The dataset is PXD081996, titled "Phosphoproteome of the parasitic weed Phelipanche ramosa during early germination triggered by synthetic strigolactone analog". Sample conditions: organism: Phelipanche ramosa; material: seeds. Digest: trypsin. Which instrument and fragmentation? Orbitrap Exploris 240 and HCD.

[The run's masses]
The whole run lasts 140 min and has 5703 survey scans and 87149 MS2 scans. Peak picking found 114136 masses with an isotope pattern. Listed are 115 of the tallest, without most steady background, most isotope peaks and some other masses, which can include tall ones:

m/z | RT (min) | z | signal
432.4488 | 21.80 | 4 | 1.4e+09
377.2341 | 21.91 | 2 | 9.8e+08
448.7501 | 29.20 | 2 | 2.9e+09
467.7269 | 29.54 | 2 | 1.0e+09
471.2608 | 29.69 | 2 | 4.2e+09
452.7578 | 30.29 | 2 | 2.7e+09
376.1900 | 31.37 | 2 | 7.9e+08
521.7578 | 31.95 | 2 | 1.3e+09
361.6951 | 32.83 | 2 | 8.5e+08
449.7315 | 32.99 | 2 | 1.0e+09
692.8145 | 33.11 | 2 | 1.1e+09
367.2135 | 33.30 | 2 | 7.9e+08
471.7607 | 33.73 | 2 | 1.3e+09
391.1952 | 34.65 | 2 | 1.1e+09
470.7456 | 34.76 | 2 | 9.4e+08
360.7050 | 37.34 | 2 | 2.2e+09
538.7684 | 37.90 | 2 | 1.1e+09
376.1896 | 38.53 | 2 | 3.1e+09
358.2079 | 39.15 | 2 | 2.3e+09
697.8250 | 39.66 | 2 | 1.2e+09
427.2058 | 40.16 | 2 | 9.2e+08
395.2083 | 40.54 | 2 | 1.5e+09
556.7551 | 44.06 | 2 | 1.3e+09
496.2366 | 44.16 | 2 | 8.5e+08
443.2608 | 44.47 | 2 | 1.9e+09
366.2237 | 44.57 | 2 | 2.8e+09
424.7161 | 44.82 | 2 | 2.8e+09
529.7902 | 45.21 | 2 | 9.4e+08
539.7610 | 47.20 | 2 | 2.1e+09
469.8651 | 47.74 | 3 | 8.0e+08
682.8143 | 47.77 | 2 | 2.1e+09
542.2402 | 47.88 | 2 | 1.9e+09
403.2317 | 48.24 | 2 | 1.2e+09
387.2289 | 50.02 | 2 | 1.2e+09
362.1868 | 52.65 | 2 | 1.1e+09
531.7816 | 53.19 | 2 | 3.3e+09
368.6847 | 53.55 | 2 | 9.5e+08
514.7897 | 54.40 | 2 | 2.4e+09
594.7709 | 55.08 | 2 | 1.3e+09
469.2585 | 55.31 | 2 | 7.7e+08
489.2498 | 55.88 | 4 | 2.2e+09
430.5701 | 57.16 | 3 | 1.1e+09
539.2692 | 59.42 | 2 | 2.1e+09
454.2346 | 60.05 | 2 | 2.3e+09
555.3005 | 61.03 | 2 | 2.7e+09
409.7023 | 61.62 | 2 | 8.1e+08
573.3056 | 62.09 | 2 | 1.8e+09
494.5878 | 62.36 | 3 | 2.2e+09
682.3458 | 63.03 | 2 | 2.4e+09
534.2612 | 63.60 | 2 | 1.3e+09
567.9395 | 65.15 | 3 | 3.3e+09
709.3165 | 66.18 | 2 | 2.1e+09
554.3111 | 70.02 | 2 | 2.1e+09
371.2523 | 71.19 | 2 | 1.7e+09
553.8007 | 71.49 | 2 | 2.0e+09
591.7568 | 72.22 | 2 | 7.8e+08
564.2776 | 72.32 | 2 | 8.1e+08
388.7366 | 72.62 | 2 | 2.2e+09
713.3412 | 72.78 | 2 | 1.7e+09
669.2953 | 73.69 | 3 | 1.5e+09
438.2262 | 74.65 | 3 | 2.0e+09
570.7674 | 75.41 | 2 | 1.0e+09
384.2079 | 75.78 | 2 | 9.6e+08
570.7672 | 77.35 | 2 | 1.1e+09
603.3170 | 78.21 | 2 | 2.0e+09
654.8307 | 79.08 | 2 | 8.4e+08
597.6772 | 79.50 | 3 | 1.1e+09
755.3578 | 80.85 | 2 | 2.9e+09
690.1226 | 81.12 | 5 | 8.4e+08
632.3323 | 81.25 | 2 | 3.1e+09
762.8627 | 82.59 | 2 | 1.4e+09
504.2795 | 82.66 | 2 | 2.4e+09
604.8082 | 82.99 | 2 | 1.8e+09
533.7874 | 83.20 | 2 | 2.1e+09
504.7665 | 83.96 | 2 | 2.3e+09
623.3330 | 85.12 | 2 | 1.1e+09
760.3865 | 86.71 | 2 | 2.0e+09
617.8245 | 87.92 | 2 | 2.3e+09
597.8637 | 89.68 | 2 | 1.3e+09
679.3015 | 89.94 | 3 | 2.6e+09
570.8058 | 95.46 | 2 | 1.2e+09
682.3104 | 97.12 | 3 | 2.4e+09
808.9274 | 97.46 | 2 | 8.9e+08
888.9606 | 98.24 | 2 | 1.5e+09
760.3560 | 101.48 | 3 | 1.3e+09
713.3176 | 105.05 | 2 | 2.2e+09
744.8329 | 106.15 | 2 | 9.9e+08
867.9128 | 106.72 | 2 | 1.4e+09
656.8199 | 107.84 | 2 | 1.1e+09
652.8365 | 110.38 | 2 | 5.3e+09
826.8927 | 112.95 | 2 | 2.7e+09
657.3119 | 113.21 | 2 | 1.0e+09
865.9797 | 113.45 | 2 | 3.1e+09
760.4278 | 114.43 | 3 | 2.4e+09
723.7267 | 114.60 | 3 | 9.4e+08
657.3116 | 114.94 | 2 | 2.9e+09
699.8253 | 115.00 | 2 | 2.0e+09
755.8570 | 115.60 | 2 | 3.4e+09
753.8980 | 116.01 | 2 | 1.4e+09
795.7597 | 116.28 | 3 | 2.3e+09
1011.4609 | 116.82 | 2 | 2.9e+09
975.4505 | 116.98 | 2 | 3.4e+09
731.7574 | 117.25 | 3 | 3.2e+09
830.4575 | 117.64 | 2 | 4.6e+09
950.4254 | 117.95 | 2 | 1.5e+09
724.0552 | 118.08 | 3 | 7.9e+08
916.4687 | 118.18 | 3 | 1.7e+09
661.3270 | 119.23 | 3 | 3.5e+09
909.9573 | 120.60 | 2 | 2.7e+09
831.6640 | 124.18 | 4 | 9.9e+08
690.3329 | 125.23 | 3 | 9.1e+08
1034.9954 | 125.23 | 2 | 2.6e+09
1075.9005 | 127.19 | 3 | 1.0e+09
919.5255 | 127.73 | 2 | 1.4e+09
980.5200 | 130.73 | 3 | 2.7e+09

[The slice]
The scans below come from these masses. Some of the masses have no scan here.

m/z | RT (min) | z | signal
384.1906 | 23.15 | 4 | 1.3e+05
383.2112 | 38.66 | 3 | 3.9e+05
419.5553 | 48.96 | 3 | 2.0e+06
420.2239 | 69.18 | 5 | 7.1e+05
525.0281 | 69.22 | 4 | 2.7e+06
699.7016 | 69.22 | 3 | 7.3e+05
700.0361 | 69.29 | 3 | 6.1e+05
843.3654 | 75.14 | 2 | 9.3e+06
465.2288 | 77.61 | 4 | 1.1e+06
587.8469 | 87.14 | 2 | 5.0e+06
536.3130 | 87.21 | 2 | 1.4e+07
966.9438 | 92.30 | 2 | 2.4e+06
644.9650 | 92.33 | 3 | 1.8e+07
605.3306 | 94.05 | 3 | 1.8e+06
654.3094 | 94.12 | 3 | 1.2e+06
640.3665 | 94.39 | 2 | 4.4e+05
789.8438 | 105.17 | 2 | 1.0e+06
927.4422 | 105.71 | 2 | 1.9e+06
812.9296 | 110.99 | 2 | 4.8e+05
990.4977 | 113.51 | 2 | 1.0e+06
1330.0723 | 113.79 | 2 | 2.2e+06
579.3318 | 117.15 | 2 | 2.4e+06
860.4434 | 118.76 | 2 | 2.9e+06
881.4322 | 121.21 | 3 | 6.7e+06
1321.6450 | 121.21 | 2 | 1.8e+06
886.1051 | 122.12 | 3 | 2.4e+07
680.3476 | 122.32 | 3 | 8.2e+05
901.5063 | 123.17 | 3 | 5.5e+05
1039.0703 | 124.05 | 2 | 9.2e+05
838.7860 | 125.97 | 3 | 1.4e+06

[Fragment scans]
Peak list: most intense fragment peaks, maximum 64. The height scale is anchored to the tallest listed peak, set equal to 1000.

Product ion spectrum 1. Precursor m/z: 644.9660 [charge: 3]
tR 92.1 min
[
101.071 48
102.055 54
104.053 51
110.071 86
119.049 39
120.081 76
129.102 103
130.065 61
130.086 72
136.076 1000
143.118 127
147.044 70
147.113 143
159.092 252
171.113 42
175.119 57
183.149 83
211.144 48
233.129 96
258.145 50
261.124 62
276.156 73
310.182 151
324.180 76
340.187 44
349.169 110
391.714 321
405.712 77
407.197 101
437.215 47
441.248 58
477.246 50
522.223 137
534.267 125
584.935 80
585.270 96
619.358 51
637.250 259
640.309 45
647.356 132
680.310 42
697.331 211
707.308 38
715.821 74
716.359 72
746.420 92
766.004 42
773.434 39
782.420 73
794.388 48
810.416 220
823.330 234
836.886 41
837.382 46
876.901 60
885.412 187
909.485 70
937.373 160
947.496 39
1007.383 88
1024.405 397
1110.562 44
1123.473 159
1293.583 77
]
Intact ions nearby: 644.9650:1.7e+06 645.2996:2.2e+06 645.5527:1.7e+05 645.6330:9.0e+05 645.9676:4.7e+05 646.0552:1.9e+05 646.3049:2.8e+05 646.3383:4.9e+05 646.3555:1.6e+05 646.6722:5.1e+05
Fragment ions: 136.076 = imm(Y), 1024.405 = y8, 637.250 = y5, 159.092 = imm(W), 823.330 = y6, 810.416 = b7, 697.331 = b6, 885.412 = y15++, 937.373 = y7, 1123.473 = y9, 147.113 = y1, 522.223 = y4, 647.356 = int(PIEHGI), 143.118 = int(GI-CO), 534.267 = int(PIEHG), 349.169 = b6++, 129.102 = y1-H2O, 407.197 = y3, 233.129 = a2, 1007.383 = y8-NH3, 110.071 = imm(H), 183.149 = int(PI-CO), 405.712 = b7++, 1293.583 = y11, 715.821 = y12++, 782.420 = a7, 276.156 = y2, 130.086 = y1-NH3, 909.485 = b8, 261.124 = b2, 876.901 = y15-NH3++, 102.055 = imm(E), 104.053 = imm(M), 258.145 = y2-H2O, 477.246 = int(PIEH), 211.144 = int(PI), 437.215 = int(IEHG), 837.382 = y14++ isotope, 640.309 = b5, 340.187 = int(PIE), 1110.562 = b10, 171.113 = int(GI), 836.886 = y14++, 707.308 = y12-NH3++
Suggested sequence: YPIEHGIVSNWDDMEK
Assignment confidence: 99%

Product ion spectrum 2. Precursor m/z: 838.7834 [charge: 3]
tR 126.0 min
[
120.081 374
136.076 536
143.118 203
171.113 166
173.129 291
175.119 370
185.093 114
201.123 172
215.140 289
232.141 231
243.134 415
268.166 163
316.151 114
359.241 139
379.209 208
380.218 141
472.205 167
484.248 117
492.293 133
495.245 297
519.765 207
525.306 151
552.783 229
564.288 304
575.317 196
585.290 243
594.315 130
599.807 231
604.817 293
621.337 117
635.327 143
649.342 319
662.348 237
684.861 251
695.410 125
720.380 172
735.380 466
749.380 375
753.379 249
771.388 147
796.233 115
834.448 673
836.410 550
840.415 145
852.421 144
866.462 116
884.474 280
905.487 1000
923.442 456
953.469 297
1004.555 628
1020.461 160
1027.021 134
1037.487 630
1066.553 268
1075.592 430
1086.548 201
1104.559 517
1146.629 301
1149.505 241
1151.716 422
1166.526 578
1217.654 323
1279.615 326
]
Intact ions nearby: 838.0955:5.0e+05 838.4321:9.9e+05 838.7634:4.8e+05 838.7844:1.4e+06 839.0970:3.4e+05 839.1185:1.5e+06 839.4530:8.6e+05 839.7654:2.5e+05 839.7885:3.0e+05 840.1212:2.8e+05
Fragment ions: 905.487 = y8, 834.448 = y7, 1004.555 = y9, 735.380 = y6, 1075.592 = y10, 120.081 = imm(F), 175.119 = y1, 1146.629 = y11, 232.141 = y2, 379.209 = y3, 143.118 = a2, 171.113 = b2, 268.166 = b3, 525.306 = b6, 492.293 = y4, 695.410 = b8, 621.337 = y5
Suggested sequence: GLPLGSGLGSSAASAAAAAVAVNEIFGR
Assignment confidence: 50%
Could also be: GLPLGSGLGSSAASAAAAAVAVNELFGR 50%

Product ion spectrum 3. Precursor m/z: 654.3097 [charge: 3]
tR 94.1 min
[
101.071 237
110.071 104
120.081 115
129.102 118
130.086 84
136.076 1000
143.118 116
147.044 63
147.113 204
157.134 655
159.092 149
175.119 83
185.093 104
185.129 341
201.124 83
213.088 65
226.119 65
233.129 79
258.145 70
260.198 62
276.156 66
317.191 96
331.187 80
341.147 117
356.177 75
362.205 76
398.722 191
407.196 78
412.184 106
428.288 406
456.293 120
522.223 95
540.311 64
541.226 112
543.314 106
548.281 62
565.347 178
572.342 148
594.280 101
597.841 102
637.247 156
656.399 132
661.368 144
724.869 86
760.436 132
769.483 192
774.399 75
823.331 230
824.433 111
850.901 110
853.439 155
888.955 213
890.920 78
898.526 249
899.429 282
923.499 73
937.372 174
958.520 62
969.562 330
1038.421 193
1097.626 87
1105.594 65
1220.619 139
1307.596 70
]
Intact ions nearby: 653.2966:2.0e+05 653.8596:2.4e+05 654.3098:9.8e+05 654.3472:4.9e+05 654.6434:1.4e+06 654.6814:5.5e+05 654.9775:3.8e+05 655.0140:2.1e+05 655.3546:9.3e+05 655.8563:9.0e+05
Fragment ions: nothing assigned
Suggested sequence: unknown

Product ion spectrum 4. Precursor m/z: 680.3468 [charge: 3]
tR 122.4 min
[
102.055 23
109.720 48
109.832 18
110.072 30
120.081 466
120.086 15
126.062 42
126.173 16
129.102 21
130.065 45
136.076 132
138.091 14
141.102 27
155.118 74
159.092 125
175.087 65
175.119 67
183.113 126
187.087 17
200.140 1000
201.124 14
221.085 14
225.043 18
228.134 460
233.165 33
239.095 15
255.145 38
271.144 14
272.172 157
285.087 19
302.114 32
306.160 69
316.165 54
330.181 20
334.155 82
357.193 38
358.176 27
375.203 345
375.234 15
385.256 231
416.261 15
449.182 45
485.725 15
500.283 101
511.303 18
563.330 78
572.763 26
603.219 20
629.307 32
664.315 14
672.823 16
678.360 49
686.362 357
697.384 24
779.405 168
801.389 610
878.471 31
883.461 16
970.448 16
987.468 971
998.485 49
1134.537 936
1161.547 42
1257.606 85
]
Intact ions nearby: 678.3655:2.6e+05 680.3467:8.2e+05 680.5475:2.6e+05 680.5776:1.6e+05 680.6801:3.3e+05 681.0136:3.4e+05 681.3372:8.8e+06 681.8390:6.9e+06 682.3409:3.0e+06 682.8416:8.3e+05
Fragment ions: 120.081 = imm(F), 779.405 = y6, 136.076 = imm(Y), 159.092 = imm(W), 563.330 = y4, 175.119 = y1, 998.485 = b7, 678.360 = y5, 1161.547 = b8, 878.471 = y7, 572.763 = b8-NH3++, 697.384 = b5, 511.303 = b4, 883.461 = b6, 672.823 = b10-NH3++, 416.261 = y3
Suggested sequence: KPWVWWDYVTDFQIR
Assignment confidence: 99%

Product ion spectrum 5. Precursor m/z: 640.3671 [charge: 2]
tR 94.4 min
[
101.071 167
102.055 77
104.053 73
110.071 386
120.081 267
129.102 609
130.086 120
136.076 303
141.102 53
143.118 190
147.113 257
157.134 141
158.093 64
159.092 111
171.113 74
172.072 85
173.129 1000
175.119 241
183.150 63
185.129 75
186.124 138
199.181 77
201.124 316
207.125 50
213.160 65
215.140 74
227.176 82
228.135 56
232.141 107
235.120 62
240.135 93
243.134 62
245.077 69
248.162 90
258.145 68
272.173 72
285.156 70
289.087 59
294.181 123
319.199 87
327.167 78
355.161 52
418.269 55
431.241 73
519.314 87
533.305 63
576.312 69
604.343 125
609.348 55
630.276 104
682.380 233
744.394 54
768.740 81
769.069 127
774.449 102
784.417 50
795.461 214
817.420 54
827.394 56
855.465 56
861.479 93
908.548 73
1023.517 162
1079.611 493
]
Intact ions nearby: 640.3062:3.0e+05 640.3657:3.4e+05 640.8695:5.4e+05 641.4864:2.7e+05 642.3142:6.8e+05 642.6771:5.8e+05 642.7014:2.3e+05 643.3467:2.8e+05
Fragment ions: 173.129 = a2, 129.102 = y1-H2O, 1079.611 = y10, 201.124 = b2, 136.076 = imm(Y), 147.113 = y1, 682.380 = y6, 795.461 = y7, 143.118 = int(VA-CO), 130.086 = y1-NH3, 240.135 = b3-H2O, 248.162 = y2, 519.314 = y5, 319.199 = y3, 172.072 = int(GN), 227.176 = int(LL), 199.181 = int(LL-CO), 171.113 = int(VA), 908.548 = y8, 285.156 = int(GNL), 258.145 = b3, 228.135 = int(NL), 418.269 = y4, 744.394 = b7-NH3, 355.161 = b4-NH3
Suggested sequence: TVGNLLYTVATK
Assignment confidence: 99%

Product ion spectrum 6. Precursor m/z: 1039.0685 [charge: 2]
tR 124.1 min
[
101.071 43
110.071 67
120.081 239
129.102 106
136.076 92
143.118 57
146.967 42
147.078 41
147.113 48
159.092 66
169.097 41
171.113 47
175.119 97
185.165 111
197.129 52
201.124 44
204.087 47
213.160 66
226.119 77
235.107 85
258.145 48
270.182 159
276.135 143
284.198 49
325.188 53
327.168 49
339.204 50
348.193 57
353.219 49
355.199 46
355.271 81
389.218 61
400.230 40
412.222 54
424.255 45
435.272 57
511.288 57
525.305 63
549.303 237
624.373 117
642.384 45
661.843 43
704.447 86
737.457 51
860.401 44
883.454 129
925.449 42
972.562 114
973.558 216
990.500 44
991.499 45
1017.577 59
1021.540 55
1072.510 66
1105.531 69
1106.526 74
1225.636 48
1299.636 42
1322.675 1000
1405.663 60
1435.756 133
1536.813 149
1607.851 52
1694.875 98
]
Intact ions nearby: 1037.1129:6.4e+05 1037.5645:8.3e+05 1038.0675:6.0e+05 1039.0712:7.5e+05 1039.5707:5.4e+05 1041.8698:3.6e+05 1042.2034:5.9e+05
Fragment ions: 1322.675 = y11, 120.081 = imm(F), 270.182 = b3, 1536.813 = y13, 1435.756 = y12, 624.373 = b7-H2O, 185.165 = a2, 1694.875 = y15, 175.119 = y1, 136.076 = imm(Y), 704.447 = y6, 213.160 = b2, 143.118 = int(GL-CO), 435.272 = y3, 325.188 = int(LPN), 1607.851 = y14, 737.457 = b8-H2O, 258.145 = int(GLS), 1225.636 = y10, 171.113 = int(GL), 642.384 = b7, 201.124 = int(LS), 661.843 = y11++
Suggested sequence: LVGLSATLPNYEDVAVFLR
Assignment confidence: 99%

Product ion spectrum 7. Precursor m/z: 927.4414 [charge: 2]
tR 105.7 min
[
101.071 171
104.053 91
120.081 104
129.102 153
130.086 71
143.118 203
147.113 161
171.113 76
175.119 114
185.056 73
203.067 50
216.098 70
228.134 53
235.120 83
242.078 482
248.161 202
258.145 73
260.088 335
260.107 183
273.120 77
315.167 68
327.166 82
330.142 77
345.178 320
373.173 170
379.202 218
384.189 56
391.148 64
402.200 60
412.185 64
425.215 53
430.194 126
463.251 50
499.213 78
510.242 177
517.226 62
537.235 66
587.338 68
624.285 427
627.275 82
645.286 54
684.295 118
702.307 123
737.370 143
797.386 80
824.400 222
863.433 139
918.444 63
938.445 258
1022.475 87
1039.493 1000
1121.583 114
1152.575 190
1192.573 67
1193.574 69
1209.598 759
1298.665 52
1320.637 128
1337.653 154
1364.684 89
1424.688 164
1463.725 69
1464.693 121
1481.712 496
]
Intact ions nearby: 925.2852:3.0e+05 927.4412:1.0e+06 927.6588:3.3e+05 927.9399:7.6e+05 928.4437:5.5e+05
Fragment ions: 1039.493 = y9, 1209.598 = y11, 1481.712 = y14, 242.078 = b3-H2O, 624.285 = y5, 260.088 = b3, 345.178 = a4, 938.445 = y8, 824.400 = y7, 379.202 = y3, 143.118 = int(GI-CO), 248.161 = y2, 1152.575 = y10, 510.242 = y4, 101.071 = imm(Q), 373.173 = b4, 1424.688 = y13, 147.113 = y1, 1337.653 = y12, 129.102 = y1-H2O, 737.370 = y6, 1320.637 = y12-NH3, 430.194 = b5, 702.307 = b8, 1464.693 = y14-NH3, 684.295 = b8-H2O, 104.053 = imm(M), 1022.475 = y9-NH3, 627.275 = b7-H2O, 797.386 = b9-H2O, 499.213 = b6-H2O, 330.142 = int(GSQG), 273.120 = int(GSQ), 171.113 = int(GI), 258.145 = int(SGI), 185.056 = b2-H2O, 130.086 = y1-NH3, 216.098 = int(SQ), 1193.574 = y11-NH3 isotope, 315.167 = int(NSI), 1192.573 = y11-NH3, 412.185 = b5-H2O, 918.444 = prec-H2O++, 517.226 = b6, 402.200 = a5, 645.286 = b7, 228.134 = int(IN), 203.067 = b2
Suggested sequence: DSGIGSQGITNSINMMTK
Assignment confidence: 99%

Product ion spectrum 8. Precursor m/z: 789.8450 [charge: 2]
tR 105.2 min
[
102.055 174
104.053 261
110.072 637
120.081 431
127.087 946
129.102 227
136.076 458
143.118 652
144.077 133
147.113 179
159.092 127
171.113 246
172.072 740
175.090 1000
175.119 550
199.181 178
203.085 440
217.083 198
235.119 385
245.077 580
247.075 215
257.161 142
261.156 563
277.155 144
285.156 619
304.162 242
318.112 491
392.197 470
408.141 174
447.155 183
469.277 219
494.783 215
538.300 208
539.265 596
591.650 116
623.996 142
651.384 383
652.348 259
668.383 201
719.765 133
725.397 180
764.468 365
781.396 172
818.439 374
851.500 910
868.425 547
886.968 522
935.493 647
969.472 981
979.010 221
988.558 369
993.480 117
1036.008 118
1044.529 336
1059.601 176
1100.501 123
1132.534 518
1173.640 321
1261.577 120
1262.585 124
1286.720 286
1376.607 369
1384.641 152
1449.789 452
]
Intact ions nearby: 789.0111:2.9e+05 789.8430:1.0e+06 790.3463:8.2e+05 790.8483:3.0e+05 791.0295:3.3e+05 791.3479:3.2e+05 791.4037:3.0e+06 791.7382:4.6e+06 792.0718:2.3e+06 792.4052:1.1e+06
Fragment ions: 175.090 = a2, 969.472 = y9, 539.265 = y5, 261.156 = y3, 868.425 = y8, 1132.534 = y10, 318.112 = b3, 392.197 = y4, 136.076 = imm(Y), 203.085 = b2, 120.081 = imm(F), 1376.607 = y12, 104.053 = imm(M), 652.348 = y6, 129.102 = y1-H2O, 447.155 = b4, 147.113 = y1, 408.141 = int(DEY), 102.055 = imm(E), 781.396 = y7, 1262.585 = y11 isotope, 1261.577 = y11
Suggested sequence: AMDEYTSEIFMGGK
Assignment confidence: 99%

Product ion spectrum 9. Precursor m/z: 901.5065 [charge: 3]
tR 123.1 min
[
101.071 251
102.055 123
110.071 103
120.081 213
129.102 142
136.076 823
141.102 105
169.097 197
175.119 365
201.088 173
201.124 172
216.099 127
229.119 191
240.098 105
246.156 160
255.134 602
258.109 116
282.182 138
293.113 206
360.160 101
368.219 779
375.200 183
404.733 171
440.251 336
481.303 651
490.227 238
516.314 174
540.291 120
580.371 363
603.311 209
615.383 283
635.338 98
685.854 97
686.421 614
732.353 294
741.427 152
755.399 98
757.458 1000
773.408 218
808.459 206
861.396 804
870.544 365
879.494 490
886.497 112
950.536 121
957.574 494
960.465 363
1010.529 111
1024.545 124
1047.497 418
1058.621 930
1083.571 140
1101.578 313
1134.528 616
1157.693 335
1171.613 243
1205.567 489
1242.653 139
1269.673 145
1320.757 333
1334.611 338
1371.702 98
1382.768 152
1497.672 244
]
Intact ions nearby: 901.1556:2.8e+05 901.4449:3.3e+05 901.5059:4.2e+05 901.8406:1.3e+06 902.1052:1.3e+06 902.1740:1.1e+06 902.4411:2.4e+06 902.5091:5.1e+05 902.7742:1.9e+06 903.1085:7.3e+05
Fragment ions: 757.458 = y7, 1058.621 = y10, 136.076 = imm(Y), 686.421 = y6, 957.574 = y9, 175.119 = y1, 870.544 = y8, 1157.693 = y11, 1320.757 = y12, 1101.578 = b10, 615.383 = y5, 101.071 = imm(Q), 773.408 = b7, 516.314 = y4, 1382.768 = b13, 1269.673 = b12, 1083.571 = b10-H2O, 282.182 = int(PAI), 102.055 = a1, 886.497 = b8, 635.338 = b12++, 755.399 = b7-H2O
Suggested sequence: EKLDSTVISQPAIYVTSLAAVEVLR
Assignment confidence: 99%

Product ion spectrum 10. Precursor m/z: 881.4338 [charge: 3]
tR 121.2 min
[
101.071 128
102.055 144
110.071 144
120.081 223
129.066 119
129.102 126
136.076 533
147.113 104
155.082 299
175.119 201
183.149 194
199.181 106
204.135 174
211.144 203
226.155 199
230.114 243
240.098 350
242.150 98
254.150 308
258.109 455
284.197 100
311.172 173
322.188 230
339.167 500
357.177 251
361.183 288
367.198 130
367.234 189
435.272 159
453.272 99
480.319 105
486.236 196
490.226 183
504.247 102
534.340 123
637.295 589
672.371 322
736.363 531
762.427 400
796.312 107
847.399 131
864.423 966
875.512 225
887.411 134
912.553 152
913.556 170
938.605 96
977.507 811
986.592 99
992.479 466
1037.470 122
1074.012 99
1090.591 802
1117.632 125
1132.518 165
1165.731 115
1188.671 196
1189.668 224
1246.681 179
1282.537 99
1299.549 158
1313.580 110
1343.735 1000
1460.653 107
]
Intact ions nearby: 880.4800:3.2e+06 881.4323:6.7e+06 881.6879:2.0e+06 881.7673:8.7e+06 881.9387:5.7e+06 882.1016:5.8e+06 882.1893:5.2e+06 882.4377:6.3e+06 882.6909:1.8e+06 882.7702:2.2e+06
Fragment ions: 1343.735 = y12, 864.423 = y7, 977.507 = y8, 1090.591 = y9, 637.295 = y5, 136.076 = imm(Y), 736.363 = y6, 339.167 = b3-H2O, 258.109 = b2, 240.098 = b2-H2O, 672.371 = y12++, 254.150 = int(PGV), 155.082 = int(PG), 361.183 = y3, 357.177 = b3, 230.114 = a2, 1189.668 = y10, 120.081 = imm(F), 175.119 = y1, 486.236 = b4-H2O, 367.234 = int(PGVL), 490.226 = y4, 1246.681 = y11, 1299.549 = b11, 102.055 = a1, 847.399 = y7-NH3, 101.071 = imm(Q), 480.319 = int(PGVLI), 504.247 = b4, 242.150 = int(IQ)
Suggested sequence: EQVFSTYSDNQPGVLIQVFEGER
Assignment confidence: 99%

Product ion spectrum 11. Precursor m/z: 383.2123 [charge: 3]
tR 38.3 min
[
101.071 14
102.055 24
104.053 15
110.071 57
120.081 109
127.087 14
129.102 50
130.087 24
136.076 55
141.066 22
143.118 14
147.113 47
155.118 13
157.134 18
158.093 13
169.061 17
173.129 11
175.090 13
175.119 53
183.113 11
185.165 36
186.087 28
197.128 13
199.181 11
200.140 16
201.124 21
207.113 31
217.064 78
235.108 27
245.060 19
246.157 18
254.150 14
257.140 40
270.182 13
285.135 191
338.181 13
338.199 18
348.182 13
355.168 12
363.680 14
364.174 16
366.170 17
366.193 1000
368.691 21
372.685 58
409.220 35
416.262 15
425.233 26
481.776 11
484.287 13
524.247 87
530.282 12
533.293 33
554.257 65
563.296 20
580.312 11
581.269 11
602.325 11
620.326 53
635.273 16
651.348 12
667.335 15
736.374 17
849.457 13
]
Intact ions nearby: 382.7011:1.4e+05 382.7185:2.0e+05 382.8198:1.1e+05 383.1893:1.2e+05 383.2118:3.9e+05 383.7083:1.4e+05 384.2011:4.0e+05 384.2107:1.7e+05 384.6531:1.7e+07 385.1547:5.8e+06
Fragment ions: 110.071 = imm(H), 129.102 = y1-H2O, 147.113 = y1, 186.087 = b2, 425.233 = y7++, 130.087 = y1-NH3, 368.691 = y6++, 169.061 = b2-NH3, 736.374 = y6, 484.287 = y4, 849.457 = y7, 158.093 = a2, 530.282 = y9-NH3++, 481.776 = y8++
Suggested sequence: ANLLDHHSIK
Assignment confidence: 90%

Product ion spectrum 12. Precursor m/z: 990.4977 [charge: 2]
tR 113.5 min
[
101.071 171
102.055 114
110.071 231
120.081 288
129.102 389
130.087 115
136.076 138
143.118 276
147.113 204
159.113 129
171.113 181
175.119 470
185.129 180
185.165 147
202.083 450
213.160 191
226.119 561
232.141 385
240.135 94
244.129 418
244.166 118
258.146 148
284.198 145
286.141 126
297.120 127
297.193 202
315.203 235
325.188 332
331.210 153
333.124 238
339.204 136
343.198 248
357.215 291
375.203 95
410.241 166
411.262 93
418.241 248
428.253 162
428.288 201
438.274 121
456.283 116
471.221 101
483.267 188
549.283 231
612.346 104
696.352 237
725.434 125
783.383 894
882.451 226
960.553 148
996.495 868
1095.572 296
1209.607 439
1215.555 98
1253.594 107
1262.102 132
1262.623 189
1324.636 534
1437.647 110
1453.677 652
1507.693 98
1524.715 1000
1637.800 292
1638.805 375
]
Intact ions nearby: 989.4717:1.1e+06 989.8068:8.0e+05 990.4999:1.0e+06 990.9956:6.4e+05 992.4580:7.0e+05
Fragment ions: 1524.715 = y14, 783.383 = y7, 996.495 = y9, 226.119 = b3-H2O, 175.119 = y1, 1209.607 = y11, 244.129 = b3, 129.102 = a2, 232.141 = y2, 1638.805 = y15 isotope, 325.188 = b4-H2O, 1095.572 = y10, 1637.800 = y15, 357.215 = int(GSVL), 120.081 = imm(F), 143.118 = int(LG-CO), 343.198 = b4, 418.241 = y4, 696.352 = y6, 315.203 = a4, 549.283 = y5, 882.451 = y8, 428.288 = a5, 213.160 = int(VL), 171.113 = int(LG), 331.210 = y3, 185.165 = int(VL-CO), 438.274 = b5-H2O, 456.283 = b5, 102.055 = imm(E), 1507.693 = y14-NH3
Suggested sequence: VGSVLGEENVNVSFMSVGR
Assignment confidence: 99%

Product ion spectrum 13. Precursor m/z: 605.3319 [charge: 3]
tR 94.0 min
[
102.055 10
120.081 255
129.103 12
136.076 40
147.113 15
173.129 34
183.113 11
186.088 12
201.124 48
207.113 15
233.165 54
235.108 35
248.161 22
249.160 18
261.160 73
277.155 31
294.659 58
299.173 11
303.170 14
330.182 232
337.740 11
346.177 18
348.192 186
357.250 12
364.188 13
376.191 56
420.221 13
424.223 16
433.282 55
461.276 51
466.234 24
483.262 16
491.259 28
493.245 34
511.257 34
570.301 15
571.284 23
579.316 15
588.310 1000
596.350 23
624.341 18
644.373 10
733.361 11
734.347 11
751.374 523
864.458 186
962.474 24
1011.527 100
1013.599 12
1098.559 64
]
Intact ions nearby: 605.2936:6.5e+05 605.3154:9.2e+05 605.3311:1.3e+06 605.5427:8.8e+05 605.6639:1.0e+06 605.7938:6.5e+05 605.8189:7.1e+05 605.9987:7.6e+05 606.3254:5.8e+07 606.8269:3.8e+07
Fragment ions: 147.113 = y1, 129.103 = y1-H2O, 1013.599 = y9, 357.250 = y3, 102.055 = a1
Suggested sequence: EELGQLMTLEQGKPLK
Assignment confidence: 35%
Could also be: another sequence or form 65%

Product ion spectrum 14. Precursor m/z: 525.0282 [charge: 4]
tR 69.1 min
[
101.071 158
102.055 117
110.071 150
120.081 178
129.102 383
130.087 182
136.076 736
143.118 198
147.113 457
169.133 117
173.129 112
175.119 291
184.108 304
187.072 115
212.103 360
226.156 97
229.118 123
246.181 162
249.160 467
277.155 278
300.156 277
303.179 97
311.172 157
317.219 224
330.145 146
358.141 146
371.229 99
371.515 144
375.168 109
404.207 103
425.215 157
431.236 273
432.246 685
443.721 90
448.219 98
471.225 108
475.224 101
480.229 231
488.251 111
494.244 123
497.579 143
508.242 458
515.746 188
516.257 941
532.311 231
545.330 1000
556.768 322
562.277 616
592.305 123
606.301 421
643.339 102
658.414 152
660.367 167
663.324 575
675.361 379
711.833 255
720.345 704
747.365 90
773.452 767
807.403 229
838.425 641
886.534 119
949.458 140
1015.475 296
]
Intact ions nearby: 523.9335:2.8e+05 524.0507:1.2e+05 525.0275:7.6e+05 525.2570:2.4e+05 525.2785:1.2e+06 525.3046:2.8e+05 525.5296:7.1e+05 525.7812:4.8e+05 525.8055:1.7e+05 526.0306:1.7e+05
Fragment ions: 545.330 = y5, 720.345 = b12++, 432.246 = y4, 663.324 = b11++, 508.242 = b8++, 147.113 = y1, 606.301 = b10++, 129.102 = y1-H2O, 556.768 = b9++, 1015.475 = b8, 300.156 = int(LDA), 711.833 = b12-NH3++, 317.219 = y3, 130.087 = y1-NH3, 246.181 = y2, 311.172 = int(PVN), 425.215 = int(PVNN), 658.414 = y6, 110.071 = imm(H), 371.515 = b9+++, 102.055 = imm(E), 226.156 = b2, 443.721 = b7++
Suggested sequence: KPWAHEHEPVNNLLDAVK
Assignment confidence: 99%

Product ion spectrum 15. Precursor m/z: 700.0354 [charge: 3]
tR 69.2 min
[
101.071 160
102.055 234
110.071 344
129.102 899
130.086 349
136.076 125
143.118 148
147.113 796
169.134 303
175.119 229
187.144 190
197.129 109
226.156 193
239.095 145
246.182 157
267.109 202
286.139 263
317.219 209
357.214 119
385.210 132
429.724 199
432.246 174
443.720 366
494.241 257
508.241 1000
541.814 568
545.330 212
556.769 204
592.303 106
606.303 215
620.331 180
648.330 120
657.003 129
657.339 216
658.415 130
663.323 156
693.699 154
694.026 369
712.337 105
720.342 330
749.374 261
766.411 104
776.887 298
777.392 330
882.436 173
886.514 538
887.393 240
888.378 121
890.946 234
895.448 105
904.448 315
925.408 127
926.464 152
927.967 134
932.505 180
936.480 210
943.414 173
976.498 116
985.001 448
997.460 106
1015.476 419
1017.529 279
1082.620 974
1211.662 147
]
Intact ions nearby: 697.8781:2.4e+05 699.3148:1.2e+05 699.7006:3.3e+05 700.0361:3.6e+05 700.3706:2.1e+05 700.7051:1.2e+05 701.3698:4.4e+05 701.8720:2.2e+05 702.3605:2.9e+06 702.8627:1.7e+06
Fragment ions: 508.241 = b8++, 1082.620 = y10, 129.102 = y1-H2O, 147.113 = y1, 541.814 = y10++, 985.001 = y17++, 1015.476 = b8, 694.026 = prec-NH3+++, 443.720 = b7++, 130.086 = y1-NH3, 110.071 = imm(H), 720.342 = b12++, 777.392 = b13++ isotope, 169.134 = int(PV-CO), 776.887 = b13++, 286.139 = int(DAV), 749.374 = b6, 102.055 = imm(E), 890.946 = b15++, 657.339 = y17+++ isotope, 606.303 = b10++, 545.330 = y5, 936.480 = y16++, 317.219 = y3, 556.769 = b9++, 267.109 = int(HE), 226.156 = b2, 620.331 = b5, 432.246 = y4, 882.436 = b15-NH3++, 246.182 = y2, 663.323 = b11++, 693.699 = prec-H2O+++, 926.464 = b16++, 1211.662 = y11, 927.967 = y16-NH3++, 658.415 = y6, 657.003 = y17+++, 197.129 = int(PV), 997.460 = b8-H2O
Suggested sequence: KPWAHEHEPVNNLLDAVK with an M+1 precursor
Assignment confidence: 99%

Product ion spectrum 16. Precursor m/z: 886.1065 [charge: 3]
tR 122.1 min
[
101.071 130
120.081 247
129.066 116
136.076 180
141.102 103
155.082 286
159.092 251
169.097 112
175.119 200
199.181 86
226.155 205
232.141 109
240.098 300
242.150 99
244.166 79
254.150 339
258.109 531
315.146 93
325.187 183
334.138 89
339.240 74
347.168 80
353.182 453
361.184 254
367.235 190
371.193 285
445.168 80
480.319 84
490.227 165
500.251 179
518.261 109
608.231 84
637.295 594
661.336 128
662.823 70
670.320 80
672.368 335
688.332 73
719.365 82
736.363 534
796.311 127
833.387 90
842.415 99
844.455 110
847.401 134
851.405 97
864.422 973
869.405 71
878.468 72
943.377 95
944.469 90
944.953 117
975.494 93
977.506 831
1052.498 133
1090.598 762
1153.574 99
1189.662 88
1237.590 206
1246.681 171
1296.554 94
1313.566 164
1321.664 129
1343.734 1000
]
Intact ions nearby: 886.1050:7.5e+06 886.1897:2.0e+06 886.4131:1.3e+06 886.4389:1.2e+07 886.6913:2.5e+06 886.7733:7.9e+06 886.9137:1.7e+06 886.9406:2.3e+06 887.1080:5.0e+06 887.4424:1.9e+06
Fragment ions: nothing assigned
Suggested sequence: none found

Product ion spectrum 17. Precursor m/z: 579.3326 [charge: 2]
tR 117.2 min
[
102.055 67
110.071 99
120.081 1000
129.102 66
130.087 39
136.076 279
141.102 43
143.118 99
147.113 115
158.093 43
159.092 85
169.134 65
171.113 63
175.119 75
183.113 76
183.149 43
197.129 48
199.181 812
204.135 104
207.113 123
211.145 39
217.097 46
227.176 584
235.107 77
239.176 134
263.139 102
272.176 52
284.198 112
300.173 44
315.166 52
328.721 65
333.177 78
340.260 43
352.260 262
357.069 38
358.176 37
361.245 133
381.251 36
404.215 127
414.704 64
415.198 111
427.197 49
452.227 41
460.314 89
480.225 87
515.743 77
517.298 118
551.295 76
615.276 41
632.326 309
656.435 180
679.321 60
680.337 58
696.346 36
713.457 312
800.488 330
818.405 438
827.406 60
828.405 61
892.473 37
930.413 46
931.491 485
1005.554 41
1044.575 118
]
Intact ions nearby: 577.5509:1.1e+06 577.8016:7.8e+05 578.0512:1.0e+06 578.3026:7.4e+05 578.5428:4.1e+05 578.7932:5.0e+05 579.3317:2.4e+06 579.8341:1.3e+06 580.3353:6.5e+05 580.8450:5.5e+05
Fragment ions: 120.081 = imm(F), 800.488 = y8, 713.457 = y7, 656.435 = y6, 361.245 = y3, 147.113 = y1, 460.314 = y4, 183.113 = a2, 129.102 = y1-H2O, 328.721 = y6++, 680.337 = b7-H2O, 427.197 = b4-H2O, 130.087 = y1-NH3, 358.176 = b3
Suggested sequence: (-17.03)-QVFSGPVVTLK
Assignment confidence: 99%

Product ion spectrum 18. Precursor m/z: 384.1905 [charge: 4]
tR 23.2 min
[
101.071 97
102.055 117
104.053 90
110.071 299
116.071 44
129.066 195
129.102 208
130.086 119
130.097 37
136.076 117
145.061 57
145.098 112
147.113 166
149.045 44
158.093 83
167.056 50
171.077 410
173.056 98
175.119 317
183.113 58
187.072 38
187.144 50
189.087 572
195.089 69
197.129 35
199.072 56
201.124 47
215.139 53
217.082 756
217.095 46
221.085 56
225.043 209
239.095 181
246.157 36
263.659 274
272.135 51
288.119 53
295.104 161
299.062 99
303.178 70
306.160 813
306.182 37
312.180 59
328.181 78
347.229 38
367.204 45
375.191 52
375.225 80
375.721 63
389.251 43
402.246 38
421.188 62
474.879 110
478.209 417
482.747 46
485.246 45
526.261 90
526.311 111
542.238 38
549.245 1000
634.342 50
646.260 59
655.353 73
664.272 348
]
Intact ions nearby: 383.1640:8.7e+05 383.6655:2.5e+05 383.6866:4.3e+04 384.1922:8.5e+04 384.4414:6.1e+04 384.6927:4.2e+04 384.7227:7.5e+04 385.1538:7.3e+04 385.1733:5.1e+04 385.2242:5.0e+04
Fragment ions: nothing assigned
Suggested sequence: not identified

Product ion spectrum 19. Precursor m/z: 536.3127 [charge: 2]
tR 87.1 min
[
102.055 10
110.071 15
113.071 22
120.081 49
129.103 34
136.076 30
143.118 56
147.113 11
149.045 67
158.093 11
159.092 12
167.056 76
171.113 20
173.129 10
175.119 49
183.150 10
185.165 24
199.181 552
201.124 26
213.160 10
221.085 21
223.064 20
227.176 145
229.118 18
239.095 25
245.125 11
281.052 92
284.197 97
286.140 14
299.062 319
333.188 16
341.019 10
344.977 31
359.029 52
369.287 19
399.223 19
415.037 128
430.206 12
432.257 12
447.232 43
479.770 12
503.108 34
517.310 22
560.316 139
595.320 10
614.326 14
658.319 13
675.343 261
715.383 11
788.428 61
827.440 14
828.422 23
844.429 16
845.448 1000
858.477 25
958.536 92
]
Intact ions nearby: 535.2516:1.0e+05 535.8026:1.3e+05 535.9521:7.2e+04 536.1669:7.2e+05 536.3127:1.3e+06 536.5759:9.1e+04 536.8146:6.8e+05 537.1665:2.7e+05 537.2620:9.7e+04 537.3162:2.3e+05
Fragment ions: nothing assigned
Suggested sequence: no reliable match

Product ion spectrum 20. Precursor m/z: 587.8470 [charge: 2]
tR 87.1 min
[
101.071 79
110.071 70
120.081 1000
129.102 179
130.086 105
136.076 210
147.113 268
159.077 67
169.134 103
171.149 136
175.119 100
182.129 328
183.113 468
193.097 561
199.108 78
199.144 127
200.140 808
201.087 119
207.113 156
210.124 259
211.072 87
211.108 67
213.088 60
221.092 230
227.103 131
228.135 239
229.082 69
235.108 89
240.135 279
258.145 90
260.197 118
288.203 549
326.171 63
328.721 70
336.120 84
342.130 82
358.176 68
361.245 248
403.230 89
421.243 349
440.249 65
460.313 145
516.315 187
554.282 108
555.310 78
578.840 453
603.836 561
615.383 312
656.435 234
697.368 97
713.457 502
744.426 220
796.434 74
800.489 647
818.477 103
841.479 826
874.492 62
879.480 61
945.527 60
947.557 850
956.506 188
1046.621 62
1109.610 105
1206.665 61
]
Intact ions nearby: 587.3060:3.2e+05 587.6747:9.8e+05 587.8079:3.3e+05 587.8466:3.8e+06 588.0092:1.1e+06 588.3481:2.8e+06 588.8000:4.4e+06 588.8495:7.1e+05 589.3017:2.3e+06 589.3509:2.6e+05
Relative to scan 17, the neutral mass is about 17.03 Da heavier. Recurring here: that scan's y1, y3, y4, y6, y6++, y7 and y8.
Fragment ions: 120.081 = imm(F), 947.557 = y9, 200.140 = a2, 800.489 = y8, 713.457 = y7, 578.840 = prec-H2O++, 147.113 = y1, 210.124 = b2-H2O, 361.245 = y3, 228.135 = b2, 656.435 = y6, 129.102 = y1-H2O, 207.113 = int(FS-CO), 460.313 = y4, 171.149 = int(VV-CO), 199.144 = int(VV), 260.197 = y2, 130.086 = y1-NH3, 697.368 = b7-H2O, 235.108 = int(FS), 101.071 = a1, 796.434 = b8-H2O, 328.721 = y6++, 358.176 = b3-NH3, 211.108 = b2-NH3, 1046.621 = y10
Suggested sequence: QVFSGPVVTLK
Assignment confidence: 99%

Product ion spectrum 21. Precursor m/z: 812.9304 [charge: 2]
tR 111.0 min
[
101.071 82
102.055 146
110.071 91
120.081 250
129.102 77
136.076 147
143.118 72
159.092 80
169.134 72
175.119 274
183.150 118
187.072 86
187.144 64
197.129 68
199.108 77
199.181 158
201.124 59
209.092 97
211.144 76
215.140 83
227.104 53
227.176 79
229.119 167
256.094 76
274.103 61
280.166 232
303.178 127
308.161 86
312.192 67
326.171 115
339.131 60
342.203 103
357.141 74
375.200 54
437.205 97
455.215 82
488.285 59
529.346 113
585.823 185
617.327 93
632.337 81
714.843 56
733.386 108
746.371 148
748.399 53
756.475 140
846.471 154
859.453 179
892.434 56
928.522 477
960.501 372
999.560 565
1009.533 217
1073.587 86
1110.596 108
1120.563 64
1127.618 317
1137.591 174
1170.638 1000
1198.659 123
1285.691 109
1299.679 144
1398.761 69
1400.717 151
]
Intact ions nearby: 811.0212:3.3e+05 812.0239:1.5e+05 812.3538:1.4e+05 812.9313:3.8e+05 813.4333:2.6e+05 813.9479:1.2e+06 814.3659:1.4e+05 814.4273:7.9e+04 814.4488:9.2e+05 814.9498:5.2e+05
Fragment ions: nothing assigned
Suggested sequence: unassigned

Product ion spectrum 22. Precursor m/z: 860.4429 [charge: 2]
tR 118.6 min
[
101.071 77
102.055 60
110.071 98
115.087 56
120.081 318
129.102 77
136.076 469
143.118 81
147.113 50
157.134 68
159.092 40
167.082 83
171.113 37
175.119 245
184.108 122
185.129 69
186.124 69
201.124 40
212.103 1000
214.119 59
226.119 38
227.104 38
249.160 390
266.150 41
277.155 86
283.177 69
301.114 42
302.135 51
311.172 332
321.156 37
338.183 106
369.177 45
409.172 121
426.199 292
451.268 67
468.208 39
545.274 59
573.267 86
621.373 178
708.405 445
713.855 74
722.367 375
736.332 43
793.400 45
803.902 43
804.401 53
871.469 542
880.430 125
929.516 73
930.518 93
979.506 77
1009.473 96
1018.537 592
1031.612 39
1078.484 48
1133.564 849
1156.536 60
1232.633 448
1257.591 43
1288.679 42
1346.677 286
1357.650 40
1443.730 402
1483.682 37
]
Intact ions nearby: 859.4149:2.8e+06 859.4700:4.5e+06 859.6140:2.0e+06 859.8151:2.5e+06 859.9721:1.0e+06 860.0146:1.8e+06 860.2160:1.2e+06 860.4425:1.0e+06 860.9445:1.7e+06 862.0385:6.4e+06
Fragment ions: 212.103 = int(PN), 1133.564 = y9, 1018.537 = y8, 871.469 = y7, 136.076 = imm(Y), 1232.633 = y10, 708.405 = y6, 1443.730 = y12, 249.160 = a2, 722.367 = y12++, 311.172 = int(PNV), 120.081 = imm(F), 426.199 = int(PNVD), 1346.677 = y11, 175.119 = y1, 621.373 = y5, 184.108 = int(PN-CO), 338.183 = y2, 573.267 = int(PNVDF), 277.155 = b2, 143.118 = int(GL-CO), 713.855 = y12-NH3++, 186.124 = int(NV-CO), 451.268 = y3, 1156.536 = b10, 214.119 = int(NV), 804.401 = y13++ isotope, 803.902 = y13++, 736.332 = int(PNVDFY), 321.156 = y2-NH3, 171.113 = int(GL)
Suggested sequence: LYPNVDFYSGLIYR
Assignment confidence: 99%

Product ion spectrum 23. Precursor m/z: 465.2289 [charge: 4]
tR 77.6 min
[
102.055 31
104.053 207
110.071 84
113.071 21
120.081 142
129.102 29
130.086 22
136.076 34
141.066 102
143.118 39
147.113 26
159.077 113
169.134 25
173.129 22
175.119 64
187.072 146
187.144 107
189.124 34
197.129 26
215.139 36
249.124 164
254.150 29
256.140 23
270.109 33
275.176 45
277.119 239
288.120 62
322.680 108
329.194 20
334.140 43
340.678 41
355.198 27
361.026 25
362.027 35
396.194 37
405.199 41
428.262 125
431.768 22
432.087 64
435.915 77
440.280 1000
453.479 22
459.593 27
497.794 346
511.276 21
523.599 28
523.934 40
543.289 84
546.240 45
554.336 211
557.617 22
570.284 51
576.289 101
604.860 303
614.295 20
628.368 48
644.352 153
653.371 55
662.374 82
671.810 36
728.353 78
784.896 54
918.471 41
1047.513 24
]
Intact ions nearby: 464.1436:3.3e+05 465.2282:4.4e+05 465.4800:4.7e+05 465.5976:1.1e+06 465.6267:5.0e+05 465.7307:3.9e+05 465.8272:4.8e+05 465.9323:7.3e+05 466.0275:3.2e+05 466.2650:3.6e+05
Fragment ions: 104.053 = imm(M), 120.081 = imm(F), 428.262 = y4, 576.289 = y15+++, 110.071 = imm(H), 543.289 = y5, 728.353 = y12++, 175.119 = y1, 784.896 = y13++, 405.199 = y7++, 340.678 = y6++, 523.934 = y13+++ isotope, 396.194 = y7-H2O++, 671.810 = y11++, 270.109 = int(DGP), 102.055 = imm(E), 254.150 = int(GPV), 523.599 = y13+++, 614.295 = y10++
Suggested sequence: MGTLIDRFDEHDGPVR
Assignment confidence: 65%
Could also be: MGTLLDRFDEHDGPVR 35%

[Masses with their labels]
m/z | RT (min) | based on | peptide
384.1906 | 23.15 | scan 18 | not assigned
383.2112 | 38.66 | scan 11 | ANLLDHHSIK
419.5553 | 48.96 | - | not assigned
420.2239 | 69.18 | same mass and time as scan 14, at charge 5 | KPWAHEHEPVNNLLDAVK
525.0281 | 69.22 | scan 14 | KPWAHEHEPVNNLLDAVK
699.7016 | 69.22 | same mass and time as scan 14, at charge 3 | KPWAHEHEPVNNLLDAVK
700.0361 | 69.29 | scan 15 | KPWAHEHEPVNNLLDAVK with an M+1 precursor
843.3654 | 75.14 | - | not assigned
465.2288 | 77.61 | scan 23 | MGTLIDRFDEHDGPVR (I or L uncertain)
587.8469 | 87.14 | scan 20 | QVFSGPVVTLK
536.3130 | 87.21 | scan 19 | not assigned
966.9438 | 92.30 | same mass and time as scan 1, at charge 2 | YPIEHGIVSNWDDMEK
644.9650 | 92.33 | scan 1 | YPIEHGIVSNWDDMEK
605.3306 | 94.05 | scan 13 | EELGQLMTLEQGKPLK (only a guess)
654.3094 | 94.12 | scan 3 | not assigned
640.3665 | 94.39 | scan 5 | TVGNLLYTVATK
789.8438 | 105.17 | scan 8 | AMDEYTSEIFMGGK
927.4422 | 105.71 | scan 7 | DSGIGSQGITNSINMMTK
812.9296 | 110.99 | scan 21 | not assigned
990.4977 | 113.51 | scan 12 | VGSVLGEENVNVSFMSVGR
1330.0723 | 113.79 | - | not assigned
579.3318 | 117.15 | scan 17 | (-17.03)-QVFSGPVVTLK
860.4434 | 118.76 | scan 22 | LYPNVDFYSGLIYR
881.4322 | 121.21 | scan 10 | EQVFSTYSDNQPGVLIQVFEGER
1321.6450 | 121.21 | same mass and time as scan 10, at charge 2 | EQVFSTYSDNQPGVLIQVFEGER
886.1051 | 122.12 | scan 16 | not assigned
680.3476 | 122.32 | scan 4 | KPWVWWDYVTDFQIR
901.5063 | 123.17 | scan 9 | EKLDSTVISQPAIYVTSLAAVEVLR
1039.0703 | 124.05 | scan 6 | LVGLSATLPNYEDVAVFLR
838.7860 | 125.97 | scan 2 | GLPLGSGLGSSAASAAAAAVAVNEIFGR (I or L uncertain)